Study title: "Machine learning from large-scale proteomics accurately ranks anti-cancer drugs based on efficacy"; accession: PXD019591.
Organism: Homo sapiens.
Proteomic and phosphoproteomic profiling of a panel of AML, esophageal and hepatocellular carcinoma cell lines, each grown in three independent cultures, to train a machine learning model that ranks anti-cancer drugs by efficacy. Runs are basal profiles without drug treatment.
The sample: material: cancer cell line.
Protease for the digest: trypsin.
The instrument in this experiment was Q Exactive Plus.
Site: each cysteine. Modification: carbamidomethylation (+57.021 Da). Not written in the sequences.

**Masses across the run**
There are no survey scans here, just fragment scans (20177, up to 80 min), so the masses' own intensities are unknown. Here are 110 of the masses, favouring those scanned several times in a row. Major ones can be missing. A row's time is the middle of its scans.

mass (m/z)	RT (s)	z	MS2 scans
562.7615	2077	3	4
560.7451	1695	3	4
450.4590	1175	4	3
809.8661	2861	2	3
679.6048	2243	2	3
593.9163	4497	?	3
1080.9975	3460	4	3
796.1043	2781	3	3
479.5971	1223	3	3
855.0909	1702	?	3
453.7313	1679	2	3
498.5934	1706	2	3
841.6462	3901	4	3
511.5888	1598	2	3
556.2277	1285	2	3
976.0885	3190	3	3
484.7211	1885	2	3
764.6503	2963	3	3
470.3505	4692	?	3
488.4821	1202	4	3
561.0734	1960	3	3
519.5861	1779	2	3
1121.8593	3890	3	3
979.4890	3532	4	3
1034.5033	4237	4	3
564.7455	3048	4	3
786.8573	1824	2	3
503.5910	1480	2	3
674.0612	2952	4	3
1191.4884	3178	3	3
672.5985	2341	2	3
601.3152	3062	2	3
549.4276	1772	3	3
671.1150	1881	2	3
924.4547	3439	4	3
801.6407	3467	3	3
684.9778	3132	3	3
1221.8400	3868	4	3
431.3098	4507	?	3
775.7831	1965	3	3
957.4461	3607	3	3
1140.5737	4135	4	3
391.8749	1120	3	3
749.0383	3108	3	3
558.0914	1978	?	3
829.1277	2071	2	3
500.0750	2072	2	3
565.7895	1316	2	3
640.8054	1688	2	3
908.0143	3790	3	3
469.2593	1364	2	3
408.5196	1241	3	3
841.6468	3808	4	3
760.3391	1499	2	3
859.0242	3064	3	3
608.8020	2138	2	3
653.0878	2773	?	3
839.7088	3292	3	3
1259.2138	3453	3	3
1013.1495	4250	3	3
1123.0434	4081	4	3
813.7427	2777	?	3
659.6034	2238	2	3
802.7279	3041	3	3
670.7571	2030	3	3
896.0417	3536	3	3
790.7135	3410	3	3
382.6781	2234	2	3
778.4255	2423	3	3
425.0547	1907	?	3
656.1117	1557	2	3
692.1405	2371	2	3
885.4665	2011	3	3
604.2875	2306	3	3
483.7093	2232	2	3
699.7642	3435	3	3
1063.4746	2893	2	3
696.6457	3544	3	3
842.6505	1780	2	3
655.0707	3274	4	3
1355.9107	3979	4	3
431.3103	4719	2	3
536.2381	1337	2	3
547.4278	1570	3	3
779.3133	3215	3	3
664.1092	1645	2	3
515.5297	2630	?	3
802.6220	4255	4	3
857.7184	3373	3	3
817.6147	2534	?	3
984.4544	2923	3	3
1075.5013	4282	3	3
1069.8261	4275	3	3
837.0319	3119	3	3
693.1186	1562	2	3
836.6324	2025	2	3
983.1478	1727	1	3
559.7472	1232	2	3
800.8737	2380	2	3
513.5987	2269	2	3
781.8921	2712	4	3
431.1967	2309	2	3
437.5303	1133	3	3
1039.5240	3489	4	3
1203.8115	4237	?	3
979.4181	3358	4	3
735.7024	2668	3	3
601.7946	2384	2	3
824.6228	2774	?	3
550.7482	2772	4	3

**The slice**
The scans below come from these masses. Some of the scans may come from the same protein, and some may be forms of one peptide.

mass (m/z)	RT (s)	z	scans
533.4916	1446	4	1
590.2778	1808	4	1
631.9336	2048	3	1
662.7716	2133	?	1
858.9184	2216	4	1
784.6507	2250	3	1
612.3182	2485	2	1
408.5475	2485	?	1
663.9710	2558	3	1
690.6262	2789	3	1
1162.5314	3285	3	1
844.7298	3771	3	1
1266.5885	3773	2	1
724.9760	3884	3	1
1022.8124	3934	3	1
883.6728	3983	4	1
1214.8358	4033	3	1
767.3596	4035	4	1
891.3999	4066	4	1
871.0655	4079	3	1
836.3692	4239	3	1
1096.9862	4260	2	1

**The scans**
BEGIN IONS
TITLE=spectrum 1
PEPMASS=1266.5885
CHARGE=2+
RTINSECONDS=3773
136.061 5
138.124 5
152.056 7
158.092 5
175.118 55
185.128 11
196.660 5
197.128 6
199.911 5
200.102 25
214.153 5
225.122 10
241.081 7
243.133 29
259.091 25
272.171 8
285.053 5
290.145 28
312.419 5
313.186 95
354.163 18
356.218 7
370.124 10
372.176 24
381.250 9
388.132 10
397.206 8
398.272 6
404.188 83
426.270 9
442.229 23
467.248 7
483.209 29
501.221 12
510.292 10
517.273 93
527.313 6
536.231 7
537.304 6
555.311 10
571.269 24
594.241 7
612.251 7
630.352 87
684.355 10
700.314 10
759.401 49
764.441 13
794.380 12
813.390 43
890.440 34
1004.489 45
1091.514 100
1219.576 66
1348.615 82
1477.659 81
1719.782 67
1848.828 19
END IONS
Fragment ions:
mz,ion
1091.51,y9
313.19,b3
517.27,y4
630.35,y5
404.19,y3
1348.62,y11
1477.66,y12
1719.78,y14
1219.58,y10
175.12,y1
759.40,y6
1004.49,y8
813.39,b7
890.44,y7
243.13,internal LE
290.15,y2
200.10,internal AQ
259.09,internal EE
372.18,internal LEE
442.23,internal AQLE
1848.83,y15
354.16,internal LEE-H2O
501.22,internal LEEE
185.13,b2
388.13,internal EEE
225.12,internal LE-H2O
555.31,b5
370.12,internal EEE-H2O
684.36,b6
426.27,b4
356.22,internal ELL
241.08,internal EE-H2O
537.30,b5-H2O
158.09,y1-NH3
Suggested sequence: IAQLEEELEEEQSNMELLNDR (99%)
Protein: Myosin-10 (MYH10, P35580)

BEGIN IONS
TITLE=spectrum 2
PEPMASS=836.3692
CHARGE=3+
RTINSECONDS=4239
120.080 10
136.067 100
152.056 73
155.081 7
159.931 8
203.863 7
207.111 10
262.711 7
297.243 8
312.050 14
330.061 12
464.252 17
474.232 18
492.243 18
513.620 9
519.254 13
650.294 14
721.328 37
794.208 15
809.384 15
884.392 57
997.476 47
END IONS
Fragment ions:
mz,ion
884.39,y7
997.48,y8
721.33,y6
492.24,b5-H3PO4
809.38,b8-H3PO4
650.29,y5
519.25,y4
207.11,b2-H2O
155.08,internal PG
Suggested sequence: [-17.0265]-QLS[+79.9663]PTPGYPSQYQLYAMENTR (45%) / [-17.0265]-QLSPT[+79.9663]PGYPSQYQLYAMENTR (40%)
Too few site-determining ions to place the modification firmly.
Protein: Nuclear receptor corepressor 1 (NCOR1, O75376)

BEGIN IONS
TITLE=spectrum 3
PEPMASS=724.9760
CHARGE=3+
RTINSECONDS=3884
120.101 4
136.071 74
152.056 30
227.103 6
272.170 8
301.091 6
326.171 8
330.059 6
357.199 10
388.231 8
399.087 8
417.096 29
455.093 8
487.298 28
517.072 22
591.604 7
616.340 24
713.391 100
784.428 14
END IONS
Fragment ions:
mz,ion
713.39,y6
487.30,y4
616.34,y5
784.43,y7
357.20,y6++
326.17,internal PEV
388.23,y3
227.10,internal PE
Suggested sequence: AYS[+79.9663]FCGTVEYMAPEVVNR (30%) / AYSFCGTVEY[+79.9663]MAPEVVNR (20%) / AY[+79.9663]SFCGTVEYMAPEVVNR (20%) / AYSFCGT[+79.9663]VEYMAPEVVNR (15%)
Too few site-determining ions to place the modification firmly.
Protein: Ribosomal protein S6 kinase alpha-1 (RPS6KA1, Q15418) (or a close relative)

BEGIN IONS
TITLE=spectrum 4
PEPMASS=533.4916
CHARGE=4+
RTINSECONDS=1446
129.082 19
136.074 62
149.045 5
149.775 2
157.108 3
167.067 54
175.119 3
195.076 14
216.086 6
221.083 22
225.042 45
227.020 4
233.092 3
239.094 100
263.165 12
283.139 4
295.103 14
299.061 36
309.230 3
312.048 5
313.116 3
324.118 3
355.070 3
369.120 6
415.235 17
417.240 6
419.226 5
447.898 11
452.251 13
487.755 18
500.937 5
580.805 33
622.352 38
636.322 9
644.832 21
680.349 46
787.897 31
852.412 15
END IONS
Fragment ions:
mz,ion
136.07,immonium Y
680.35,y12++
580.81,y10++
787.90,y14++
644.83,y11++
487.76,y8++
852.41,y15++
636.32,y11-NH3++
419.23,y7++
157.11,y1-H2O
233.09,b2-H3PO4
175.12,y1
Suggested sequence: YS[+79.9663]PESQAQSVHHQRPGSR (90%) / Y[+79.9663]SPESQAQSVHHQRPGSR (5%)
Too few site-determining ions to place the modification firmly.
Protein: Nuclear receptor corepressor 1 (NCOR1, O75376)

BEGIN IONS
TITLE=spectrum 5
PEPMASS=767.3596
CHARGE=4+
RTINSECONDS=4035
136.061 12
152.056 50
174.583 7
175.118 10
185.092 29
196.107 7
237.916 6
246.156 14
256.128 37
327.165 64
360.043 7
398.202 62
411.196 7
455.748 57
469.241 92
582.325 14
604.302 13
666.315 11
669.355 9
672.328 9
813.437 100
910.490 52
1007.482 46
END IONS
Fragment ions:
mz,ion
813.44,y8
469.24,b6
327.17,b4
398.20,b5
455.75,y9++
910.49,y9
1007.48,y26-H3PO4++
256.13,b3
185.09,b2
582.33,b7
246.16,y2
604.30,y14-H3PO4++
175.12,y1
669.36,b8
411.20,internal PAGGGA
Suggested sequence: [+42.0106]-AAAAAALSGAGTPPAGGGAGGGGAGGGGS[+79.9663]PPGGWAVAR (80%) / [+42.0106]-AAAAAALSGAGT[+79.9663]PPAGGGAGGGGAGGGGSPPGGWAVAR (10%)
Too few site-determining ions to place the modification firmly.
Protein: Forkhead box protein K2 (FOXK2, Q01167)

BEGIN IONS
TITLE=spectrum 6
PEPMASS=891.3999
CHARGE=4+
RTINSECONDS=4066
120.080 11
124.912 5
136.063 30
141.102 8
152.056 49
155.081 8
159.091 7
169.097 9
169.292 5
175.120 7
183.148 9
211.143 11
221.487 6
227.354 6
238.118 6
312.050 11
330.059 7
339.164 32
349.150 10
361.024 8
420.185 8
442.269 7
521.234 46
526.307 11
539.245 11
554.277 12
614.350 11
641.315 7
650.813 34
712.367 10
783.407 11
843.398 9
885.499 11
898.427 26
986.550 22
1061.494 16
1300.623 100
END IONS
Fragment ions:
mz,ion
1300.62,y12
650.81,y12++
898.43,y8
1061.49,y9
120.08,immonium F
539.25,b6-H3PO4
526.31,y4
211.14,internal PI
783.41,y7
712.37,y6
183.15,internal PI-CO
843.40,y16++
169.10,internal AP
155.08,internal PG
141.10,internal AP-CO
159.09,immonium W
175.12,y1
Suggested sequence: [+42.0106]-SAPSAT[+79.9663]PIFAPGENCSPAWGAAPAAYDAADTHLR (35%) / [+42.0106]-SAPSATPIFAPGENCS[+79.9663]PAWGAAPAAYDAADTHLR (25%) / [+42.0106]-SAPS[+79.9663]ATPIFAPGENCSPAWGAAPAAYDAADTHLR (15%) / [+42.0106]-S[+79.9663]APSATPIFAPGENCSPAWGAAPAAYDAADTHLR (10%)
Too few site-determining ions to place the modification firmly.
Protein: Guanidinoacetate N-methyltransferase (GAMT, Q14353)

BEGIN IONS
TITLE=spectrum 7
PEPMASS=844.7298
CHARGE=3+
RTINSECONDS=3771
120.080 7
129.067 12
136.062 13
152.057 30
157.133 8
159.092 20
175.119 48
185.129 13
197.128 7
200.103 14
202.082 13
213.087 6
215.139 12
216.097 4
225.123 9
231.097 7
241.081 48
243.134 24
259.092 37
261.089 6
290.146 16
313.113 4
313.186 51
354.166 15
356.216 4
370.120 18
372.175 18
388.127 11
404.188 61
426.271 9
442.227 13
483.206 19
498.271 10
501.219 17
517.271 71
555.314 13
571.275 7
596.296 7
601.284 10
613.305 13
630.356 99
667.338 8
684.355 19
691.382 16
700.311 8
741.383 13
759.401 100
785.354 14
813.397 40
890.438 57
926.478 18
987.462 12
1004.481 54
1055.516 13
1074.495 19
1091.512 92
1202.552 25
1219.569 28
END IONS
The same neutral mass as scan 1, in a different charge state and at about the same time. Recurring here: that scan's y3, y4, y5, y6, y7, y8, y9 and y10.
Fragment ions:
mz,ion
759.40,y6
630.36,y5
1091.51,y9
517.27,y4
404.19,y3
890.44,y7
1004.48,y8
313.19,b3
175.12,y1
241.08,internal EE-H2O
813.40,b7
259.09,internal EE
1219.57,y10
1202.55,y10-NH3
243.13,internal LE
1074.50,y9-NH3
684.36,b6
372.18,internal LEE
926.48,b8
501.22,internal LEEE
290.15,y2
354.17,internal LEE-H2O
200.10,internal AQ
185.13,b2
202.08,internal SN
555.31,b5
741.38,y6-H2O
442.23,internal AQLE
1055.52,b9
987.46,y8-NH3
215.14,internal LE-CO
601.28,y10-H2O++
426.27,b4
225.12,internal LE-H2O
157.13,a2
231.10,internal EE-CO
261.09,internal ME
216.10,internal QS
356.22,internal ELL
Suggested sequence: IAQLEEELEEEQSNMELLNDR (99%)
Protein: Myosin-10 (MYH10, P35580)

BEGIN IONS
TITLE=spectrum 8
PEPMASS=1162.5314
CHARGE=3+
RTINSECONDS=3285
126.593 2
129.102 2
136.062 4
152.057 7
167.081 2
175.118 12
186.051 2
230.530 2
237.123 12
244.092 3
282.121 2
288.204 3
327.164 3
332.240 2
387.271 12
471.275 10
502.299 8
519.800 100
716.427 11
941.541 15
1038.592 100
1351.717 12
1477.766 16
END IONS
Fragment ions:
mz,ion
519.80,y9++
1038.59,y9
1477.77,y14-H3PO4
941.54,y8
1351.72,y12
175.12,y1
387.27,y3
237.12,a2
716.43,y6
471.28,y8++
502.30,y4
244.09,internal EN
327.16,internal PQT
Suggested sequence: TYEQIKVDENENCSSLGS[+79.9663]PSEPPQTLDLVR (80%)
Protein: Regulation of nuclear pre-mRNA domain-containing protein 1A (RPRD1A, Q96P16), if the peptide is right

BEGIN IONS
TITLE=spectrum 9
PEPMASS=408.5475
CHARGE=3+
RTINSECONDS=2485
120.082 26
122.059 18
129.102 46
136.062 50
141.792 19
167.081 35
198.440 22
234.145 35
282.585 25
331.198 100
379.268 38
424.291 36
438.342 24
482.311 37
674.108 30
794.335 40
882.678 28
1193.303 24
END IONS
Fragment ions:
mz,ion
331.20,y3
129.10,y1-H2O
424.29,b4-H3PO4
234.15,y2
Suggested sequence: KIS[+79.9663]ILEEPSK (90%)
Protein: SPATS2-like protein (SPATS2L, Q9NUQ6)

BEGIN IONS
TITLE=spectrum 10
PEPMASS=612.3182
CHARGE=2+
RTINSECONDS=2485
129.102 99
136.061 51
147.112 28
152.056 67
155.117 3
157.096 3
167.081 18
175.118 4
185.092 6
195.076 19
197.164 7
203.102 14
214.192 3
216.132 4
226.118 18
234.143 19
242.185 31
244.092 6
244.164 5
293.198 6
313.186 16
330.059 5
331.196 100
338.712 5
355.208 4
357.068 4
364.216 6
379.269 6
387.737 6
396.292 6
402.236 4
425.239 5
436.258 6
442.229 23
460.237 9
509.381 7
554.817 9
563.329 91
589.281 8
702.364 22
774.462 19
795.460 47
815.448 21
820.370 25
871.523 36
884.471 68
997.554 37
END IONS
Fragment ions:
mz,ion
331.20,y3
129.10,y1-H2O
563.33,p-H3PO4++
884.47,y8-H3PO4
795.46,b7-H3PO4
997.55,y9-H3PO4
242.19,b2
147.11,y1
442.23,y4-H2O
702.36,y6
815.45,y7
234.14,y2
167.08,internal PS-H2O
313.19,y3-H2O
460.24,y4
589.28,y5
185.09,internal PS
216.13,y2-H2O
214.19,a2
157.10,internal PS-CO
Suggested sequence: KIS[+79.9663]ILEEPSK (99%)
Protein: SPATS2-like protein (SPATS2L, Q9NUQ6)

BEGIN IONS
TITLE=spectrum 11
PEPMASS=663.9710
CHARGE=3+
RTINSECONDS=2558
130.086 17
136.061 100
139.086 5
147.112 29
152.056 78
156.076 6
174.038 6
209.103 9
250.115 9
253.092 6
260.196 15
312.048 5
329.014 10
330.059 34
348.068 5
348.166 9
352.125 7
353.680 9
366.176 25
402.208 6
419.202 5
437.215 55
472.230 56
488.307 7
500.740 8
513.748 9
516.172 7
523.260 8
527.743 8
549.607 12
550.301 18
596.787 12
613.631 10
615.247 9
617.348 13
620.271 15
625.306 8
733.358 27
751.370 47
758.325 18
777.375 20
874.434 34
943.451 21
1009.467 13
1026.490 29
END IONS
Fragment ions:
mz,ion
472.23,y8-H3PO4++
437.22,b4
751.37,b7
874.43,y7
147.11,y1
733.36,b7-H2O
366.18,b3
943.45,y8-H3PO4
777.38,y6
550.30,b5
130.09,y1-NH3
260.20,y2
620.27,y10++
617.35,y5
209.10,internal HA
348.17,b3-H2O
615.25,internal PCEEV
488.31,y4
516.17,internal PCEE
253.09,internal DH
419.20,b4-H2O
Suggested sequence: LDHALNSPTS[+79.9663]PCEEVIK (98%)
Protein: Phytanoyl-CoA hydroxylase-interacting protein-like (PHYHIPL, Q96FC7)

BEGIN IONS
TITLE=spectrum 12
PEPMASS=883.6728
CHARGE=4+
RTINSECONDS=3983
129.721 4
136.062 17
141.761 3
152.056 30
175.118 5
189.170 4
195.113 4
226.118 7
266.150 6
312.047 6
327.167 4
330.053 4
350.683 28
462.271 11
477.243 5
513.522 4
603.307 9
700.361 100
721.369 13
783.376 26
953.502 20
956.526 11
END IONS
Fragment ions:
mz,ion
700.36,y6
350.68,y6++
953.50,y9-H3PO4
721.37,b8
462.27,internal PPAPV
603.31,y5
226.12,internal PAG
266.15,internal PPA
175.12,y1
327.17,internal PAGT
195.11,internal PP
Suggested sequence: GAMPPAPVPAGTPAPPGPATMMPDGTLGLT[+79.9663]PPTTER (60%)
Protein: Non-POU domain-containing octamer-binding protein (NONO, Q15233), if the peptide is right

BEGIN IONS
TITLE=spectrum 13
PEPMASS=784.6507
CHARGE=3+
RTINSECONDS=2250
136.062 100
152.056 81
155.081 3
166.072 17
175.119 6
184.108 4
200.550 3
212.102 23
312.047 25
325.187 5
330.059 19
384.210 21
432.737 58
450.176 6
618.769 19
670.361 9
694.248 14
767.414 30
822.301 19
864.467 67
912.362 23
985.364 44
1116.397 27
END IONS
Fragment ions:
mz,ion
985.36,y7
1116.40,y8
912.36,b8
822.30,y6
618.77,b11++
694.25,y5
175.12,y1
450.18,y3
325.19,internal PNL
Suggested sequence: RTTSS[+79.9663]ANNPNLMYQDECDR (30%) / RTTS[+79.9663]SANNPNLMYQDECDR (30%) / RTT[+79.9663]SSANNPNLMYQDECDR (15%) / RT[+79.9663]TSSANNPNLMYQDECDR (15%)
Too few site-determining ions to place the modification firmly.
Protein: Probable ATP-dependent RNA helicase DDX17 (DDX17, Q92841)

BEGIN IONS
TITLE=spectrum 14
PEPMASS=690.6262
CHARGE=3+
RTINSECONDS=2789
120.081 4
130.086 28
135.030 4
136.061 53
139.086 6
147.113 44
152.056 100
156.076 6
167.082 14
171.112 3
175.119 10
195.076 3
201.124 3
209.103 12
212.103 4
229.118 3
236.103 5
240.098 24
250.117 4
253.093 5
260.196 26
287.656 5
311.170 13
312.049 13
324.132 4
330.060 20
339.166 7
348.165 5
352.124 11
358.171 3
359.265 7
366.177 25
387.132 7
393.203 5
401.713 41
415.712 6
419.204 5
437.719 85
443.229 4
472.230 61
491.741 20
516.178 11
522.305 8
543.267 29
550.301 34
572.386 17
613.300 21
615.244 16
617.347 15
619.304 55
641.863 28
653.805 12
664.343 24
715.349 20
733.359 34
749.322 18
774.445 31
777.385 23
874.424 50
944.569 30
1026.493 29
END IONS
Relative to scan 11, this peptide measures about 79.97 Da heavier. The peaks in common include scan 11's b3, b5, y1, y2, y5, y6 and y7.
Fragment ions:
mz,ion
437.72,y7++
472.23,y8-H3PO4++
874.42,y7
147.11,y1
550.30,b5
733.36,b7-H3PO4
130.09,y1-NH3
260.20,y2
366.18,b3
664.34,b6
777.39,y6
615.24,internal PCEEV
617.35,y5
516.18,internal PCEE
522.31,a5
359.27,y3
387.13,internal PCE
415.71,b8-H3PO4++
419.20,b4-H2O
348.17,b3-H2O
324.13,internal DHA
201.12,a2
229.12,b2
Suggested sequence: LDHALNS[+79.9663]PTS[+79.9663]PCEEVIK (90%) / LDHALNS[+79.9663]PT[+79.9663]SPCEEVIK (5%)
Too few site-determining ions to place the modification firmly.
Protein: Phytanoyl-CoA hydroxylase-interacting protein-like (PHYHIPL, Q96FC7)

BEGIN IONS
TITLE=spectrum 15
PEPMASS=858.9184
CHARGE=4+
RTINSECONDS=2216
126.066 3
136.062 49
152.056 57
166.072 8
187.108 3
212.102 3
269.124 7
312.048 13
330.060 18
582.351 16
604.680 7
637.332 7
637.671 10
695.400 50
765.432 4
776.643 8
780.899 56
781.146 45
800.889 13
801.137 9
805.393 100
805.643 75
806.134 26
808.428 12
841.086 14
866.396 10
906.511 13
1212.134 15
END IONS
Fragment ions: none made
Suggested sequence: none found

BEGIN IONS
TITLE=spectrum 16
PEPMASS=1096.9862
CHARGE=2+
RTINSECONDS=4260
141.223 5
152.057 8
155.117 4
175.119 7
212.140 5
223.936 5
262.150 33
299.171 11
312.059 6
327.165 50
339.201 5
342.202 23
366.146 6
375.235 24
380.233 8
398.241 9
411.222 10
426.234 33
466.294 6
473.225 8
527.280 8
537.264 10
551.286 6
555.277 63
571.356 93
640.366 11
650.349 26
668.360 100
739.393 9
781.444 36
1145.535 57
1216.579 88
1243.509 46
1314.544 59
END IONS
Fragment ions:
mz,ion
668.36,b7-H3PO4
571.36,y5
1216.58,y13-H3PO4
555.28,b6-H3PO4
1314.54,y13
1145.54,y12-H3PO4
327.17,b4-H3PO4
1243.51,y12
781.44,b8-H3PO4
262.15,y2
426.23,b5-H3PO4
375.24,y3
342.20,internal IVE
299.17,internal IAGG
175.12,y1
312.06,b3
Suggested sequence: S[+79.9663]GSIVELIAGGGSSCS[+79.9663]PVLSR (60%) / SGS[+79.9663]IVELIAGGGSSCS[+79.9663]PVLSR (25%) / S[+79.9663]GSIVELIAGGGSS[+79.9663]CSPVLSR (5%)
Too few site-determining ions to place the modification firmly.
Protein: Huntingtin (HTT, P42858)

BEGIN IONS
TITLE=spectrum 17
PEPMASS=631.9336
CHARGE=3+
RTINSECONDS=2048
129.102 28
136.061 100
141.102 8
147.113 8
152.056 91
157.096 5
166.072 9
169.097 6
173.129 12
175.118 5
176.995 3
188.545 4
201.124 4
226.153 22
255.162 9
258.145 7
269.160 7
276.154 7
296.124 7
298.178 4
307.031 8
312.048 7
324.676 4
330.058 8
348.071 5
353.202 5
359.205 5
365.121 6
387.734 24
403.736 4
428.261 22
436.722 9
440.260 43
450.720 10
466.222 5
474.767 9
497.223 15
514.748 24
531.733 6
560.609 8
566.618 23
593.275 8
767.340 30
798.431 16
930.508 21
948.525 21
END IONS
Fragment ions:
mz,ion
440.26,b4-H3PO4
767.34,y7
129.10,y1-H2O
497.22,y9++
450.72,b8-H3PO4++
593.28,y5
147.11,y1
258.15,y2-H2O
269.16,b5-H3PO4++
276.15,y2
531.73,y10-H3PO4++
Suggested sequence: SRLT[+79.9663]PVS[+79.9663]PESSSTEEK (75%) / S[+79.9663]RLTPVS[+79.9663]PESSSTEEK (25%)
Too few site-determining ions to place the modification firmly.
Protein: Sequestosome-1 (SQSTM1, Q13501)

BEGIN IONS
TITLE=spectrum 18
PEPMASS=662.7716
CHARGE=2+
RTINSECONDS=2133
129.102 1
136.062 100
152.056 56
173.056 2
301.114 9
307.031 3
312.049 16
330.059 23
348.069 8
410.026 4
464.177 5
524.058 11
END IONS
Fragment ions:
mz,ion
301.11,b3
173.06,b2
129.10,y1-H2O
Suggested sequence: DGQRLS[+79.9663]T[+79.9663]LM[+15.9949]K (60%)
Protein: Pseudouridylate synthase TRUB1 (TRUB1, Q8WWH5), if the peptide is right

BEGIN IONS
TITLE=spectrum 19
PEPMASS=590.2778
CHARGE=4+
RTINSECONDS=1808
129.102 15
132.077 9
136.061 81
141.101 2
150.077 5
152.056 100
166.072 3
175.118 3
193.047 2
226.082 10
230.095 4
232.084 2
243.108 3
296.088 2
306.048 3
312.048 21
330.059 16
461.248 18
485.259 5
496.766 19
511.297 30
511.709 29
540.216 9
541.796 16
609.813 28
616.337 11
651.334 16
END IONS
Fragment ions:
mz,ion
511.30,y4-H2O
609.81,y11++
496.77,y9++
461.25,y8++
651.33,y12-H3PO4++
616.34,y5
226.08,b2-NH3
175.12,y1
243.11,b2
Suggested sequence: NQEASLGMKT[+79.9663]PEAPAHSEKPR (80%) / NQEAS[+79.9663]LGMKTPEAPAHSEKPR (10%)
Too few site-determining ions to place the modification firmly.
Protein: SPATS2-like protein (SPATS2L, Q9NUQ6)

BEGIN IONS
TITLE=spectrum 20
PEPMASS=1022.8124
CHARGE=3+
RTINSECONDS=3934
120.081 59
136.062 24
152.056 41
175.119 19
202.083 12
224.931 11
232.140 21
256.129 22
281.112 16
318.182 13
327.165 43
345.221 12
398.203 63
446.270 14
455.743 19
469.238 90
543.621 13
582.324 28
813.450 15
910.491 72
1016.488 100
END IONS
Fragment ions:
mz,ion
1016.49,y26++
469.24,b6
910.49,y9
398.20,b5
327.17,b4
582.32,b7
256.13,b3
175.12,y1
455.74,y9++
813.45,y8
202.08,internal GGS
345.22,y3
Suggested sequence: [+42.0106]-AAAAAALSGAGT[+79.9663]PPAGGGAGGGGAGGGGSPPGGWAVAR (45%) / [+42.0106]-AAAAAALSGAGTPPAGGGAGGGGAGGGGS[+79.9663]PPGGWAVAR (25%) / [+42.0106]-AAAAAALS[+79.9663]GAGTPPAGGGAGGGGAGGGGSPPGGWAVAR (15%)
Too few site-determining ions to place the modification firmly.
Protein: Forkhead box protein K2 (FOXK2, Q01167)

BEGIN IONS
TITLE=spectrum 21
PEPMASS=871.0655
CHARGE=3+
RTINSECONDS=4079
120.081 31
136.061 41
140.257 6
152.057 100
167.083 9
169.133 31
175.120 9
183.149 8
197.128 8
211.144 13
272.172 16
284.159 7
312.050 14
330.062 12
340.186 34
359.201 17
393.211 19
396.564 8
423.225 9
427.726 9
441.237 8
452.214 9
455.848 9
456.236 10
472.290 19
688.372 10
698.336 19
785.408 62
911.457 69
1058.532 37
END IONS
Fragment ions:
mz,ion
911.46,y9-H3PO4
785.41,y7
1058.53,y10-H3PO4
340.19,internal PLE
169.13,internal PV-CO
120.08,immonium F
393.21,y7++
698.34,b7
472.29,y4
359.20,y3
272.17,y2
211.14,internal PL
456.24,y9-H3PO4++
688.37,y6
427.73,y8-H3PO4++
175.12,y1
441.24,internal TPLE
183.15,internal PL-CO
197.13,internal PV
284.16,internal PVS
Suggested sequence: EGDPVSLSTPLETEFGS[+79.9663]PSELSPR (90%)
Protein: Telomerase Cajal body protein 1 (WRAP53, Q9BUR4)

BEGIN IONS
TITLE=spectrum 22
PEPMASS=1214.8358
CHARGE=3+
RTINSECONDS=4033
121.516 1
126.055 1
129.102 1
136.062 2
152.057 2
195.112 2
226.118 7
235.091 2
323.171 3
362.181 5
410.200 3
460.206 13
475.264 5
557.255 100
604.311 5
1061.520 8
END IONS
Fragment ions:
mz,ion
557.26,y5
460.21,y4
1061.52,b10
226.12,internal QP
604.31,b5
362.18,b3
475.26,b4
410.20,b8++
323.17,internal QPP
235.09,y2
195.11,internal PP
Suggested sequence: [-17.0265]-QLHLEGASLELS[+79.9663]DDDTESKTS[+79.9663]DVNETQPPQSE (10%) / [-17.0265]-QLHLEGASLELS[+79.9663]DDDTES[+79.9663]KTSDVNETQPPQSE (10%) / [-17.0265]-QLHLEGASLELSDDDTES[+79.9663]KTS[+79.9663]DVNETQPPQSE (10%) / [-17.0265]-QLHLEGASLELS[+79.9663]DDDTESKT[+79.9663]SDVNETQPPQSE (5%)
Too few site-determining ions to place the modification firmly.
Protein: Myosin-10 (MYH10, P35580), if the peptide is right

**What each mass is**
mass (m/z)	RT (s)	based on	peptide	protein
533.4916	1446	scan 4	YS[+79.9663]PESQAQSVHHQRPGSR (site uncertain)	NCOR1
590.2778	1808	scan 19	NQEASLGMKT[+79.9663]PEAPAHSEKPR (site uncertain)	SPATS2L
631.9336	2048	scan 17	SRLT[+79.9663]PVS[+79.9663]PESSSTEEK (site uncertain)	SQSTM1
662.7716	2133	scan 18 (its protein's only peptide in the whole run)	DGQRLS[+79.9663]T[+79.9663]LM[+15.9949]K (uncertain)	TRUB1, if the peptide is right (rests on one peptide)
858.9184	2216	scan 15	unknown	-
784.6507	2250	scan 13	RTTSS[+79.9663]ANNPNLMYQDECDR (site uncertain)	DDX17
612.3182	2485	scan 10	KIS[+79.9663]ILEEPSK	SPATS2L
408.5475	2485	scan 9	KIS[+79.9663]ILEEPSK	SPATS2L
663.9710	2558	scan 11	LDHALNSPTS[+79.9663]PCEEVIK	PHYHIPL
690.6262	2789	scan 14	LDHALNS[+79.9663]PTS[+79.9663]PCEEVIK (site uncertain)	PHYHIPL
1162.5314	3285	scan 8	TYEQIKVDENENCSSLGS[+79.9663]PSEPPQTLDLVR (uncertain)	RPRD1A, if the peptide is right
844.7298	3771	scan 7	IAQLEEELEEEQSNMELLNDR	MYH10
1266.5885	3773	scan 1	IAQLEEELEEEQSNMELLNDR	MYH10
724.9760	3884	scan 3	AYS[+79.9663]FCGTVEYMAPEVVNR (site uncertain)	RPS6KA1 (or a close relative)
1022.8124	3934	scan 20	[+42.0106]-AAAAAALSGAGT[+79.9663]PPAGGGAGGGGAGGGGSPPGGWAVAR (site uncertain)	FOXK2
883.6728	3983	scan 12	GAMPPAPVPAGTPAPPGPATMMPDGTLGLT[+79.9663]PPTTER (uncertain)	NONO, if the peptide is right
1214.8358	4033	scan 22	[-17.0265]-QLHLEGASLELS[+79.9663]DDDTESKTS[+79.9663]DVNETQPPQSE (only a guess)	MYH10, if the peptide is right
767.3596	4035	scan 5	[+42.0106]-AAAAAALSGAGTPPAGGGAGGGGAGGGGS[+79.9663]PPGGWAVAR (site uncertain)	FOXK2
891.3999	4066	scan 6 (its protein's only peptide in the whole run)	[+42.0106]-SAPSAT[+79.9663]PIFAPGENCSPAWGAAPAAYDAADTHLR (site uncertain)	GAMT (rests on one peptide)
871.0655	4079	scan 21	EGDPVSLSTPLETEFGS[+79.9663]PSELSPR	WRAP53
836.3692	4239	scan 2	[-17.0265]-QLS[+79.9663]PTPGYPSQYQLYAMENTR (site uncertain)	NCOR1
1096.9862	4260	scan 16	S[+79.9663]GSIVELIAGGGSSCS[+79.9663]PVLSR (site uncertain)	HTT

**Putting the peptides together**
- Scans 2 and 4: 2 peptides of Nuclear receptor corepressor 1 (NCOR1, O75376). These scans cover residues 1590-1610 and 2101-2118 of its 2440 residues.
- Scans 9, 10 and 19: 2 peptides of SPATS2-like protein (SPATS2L, Q9NUQ6). These scans cover residues 133-142 and 489-509 of its 558 residues.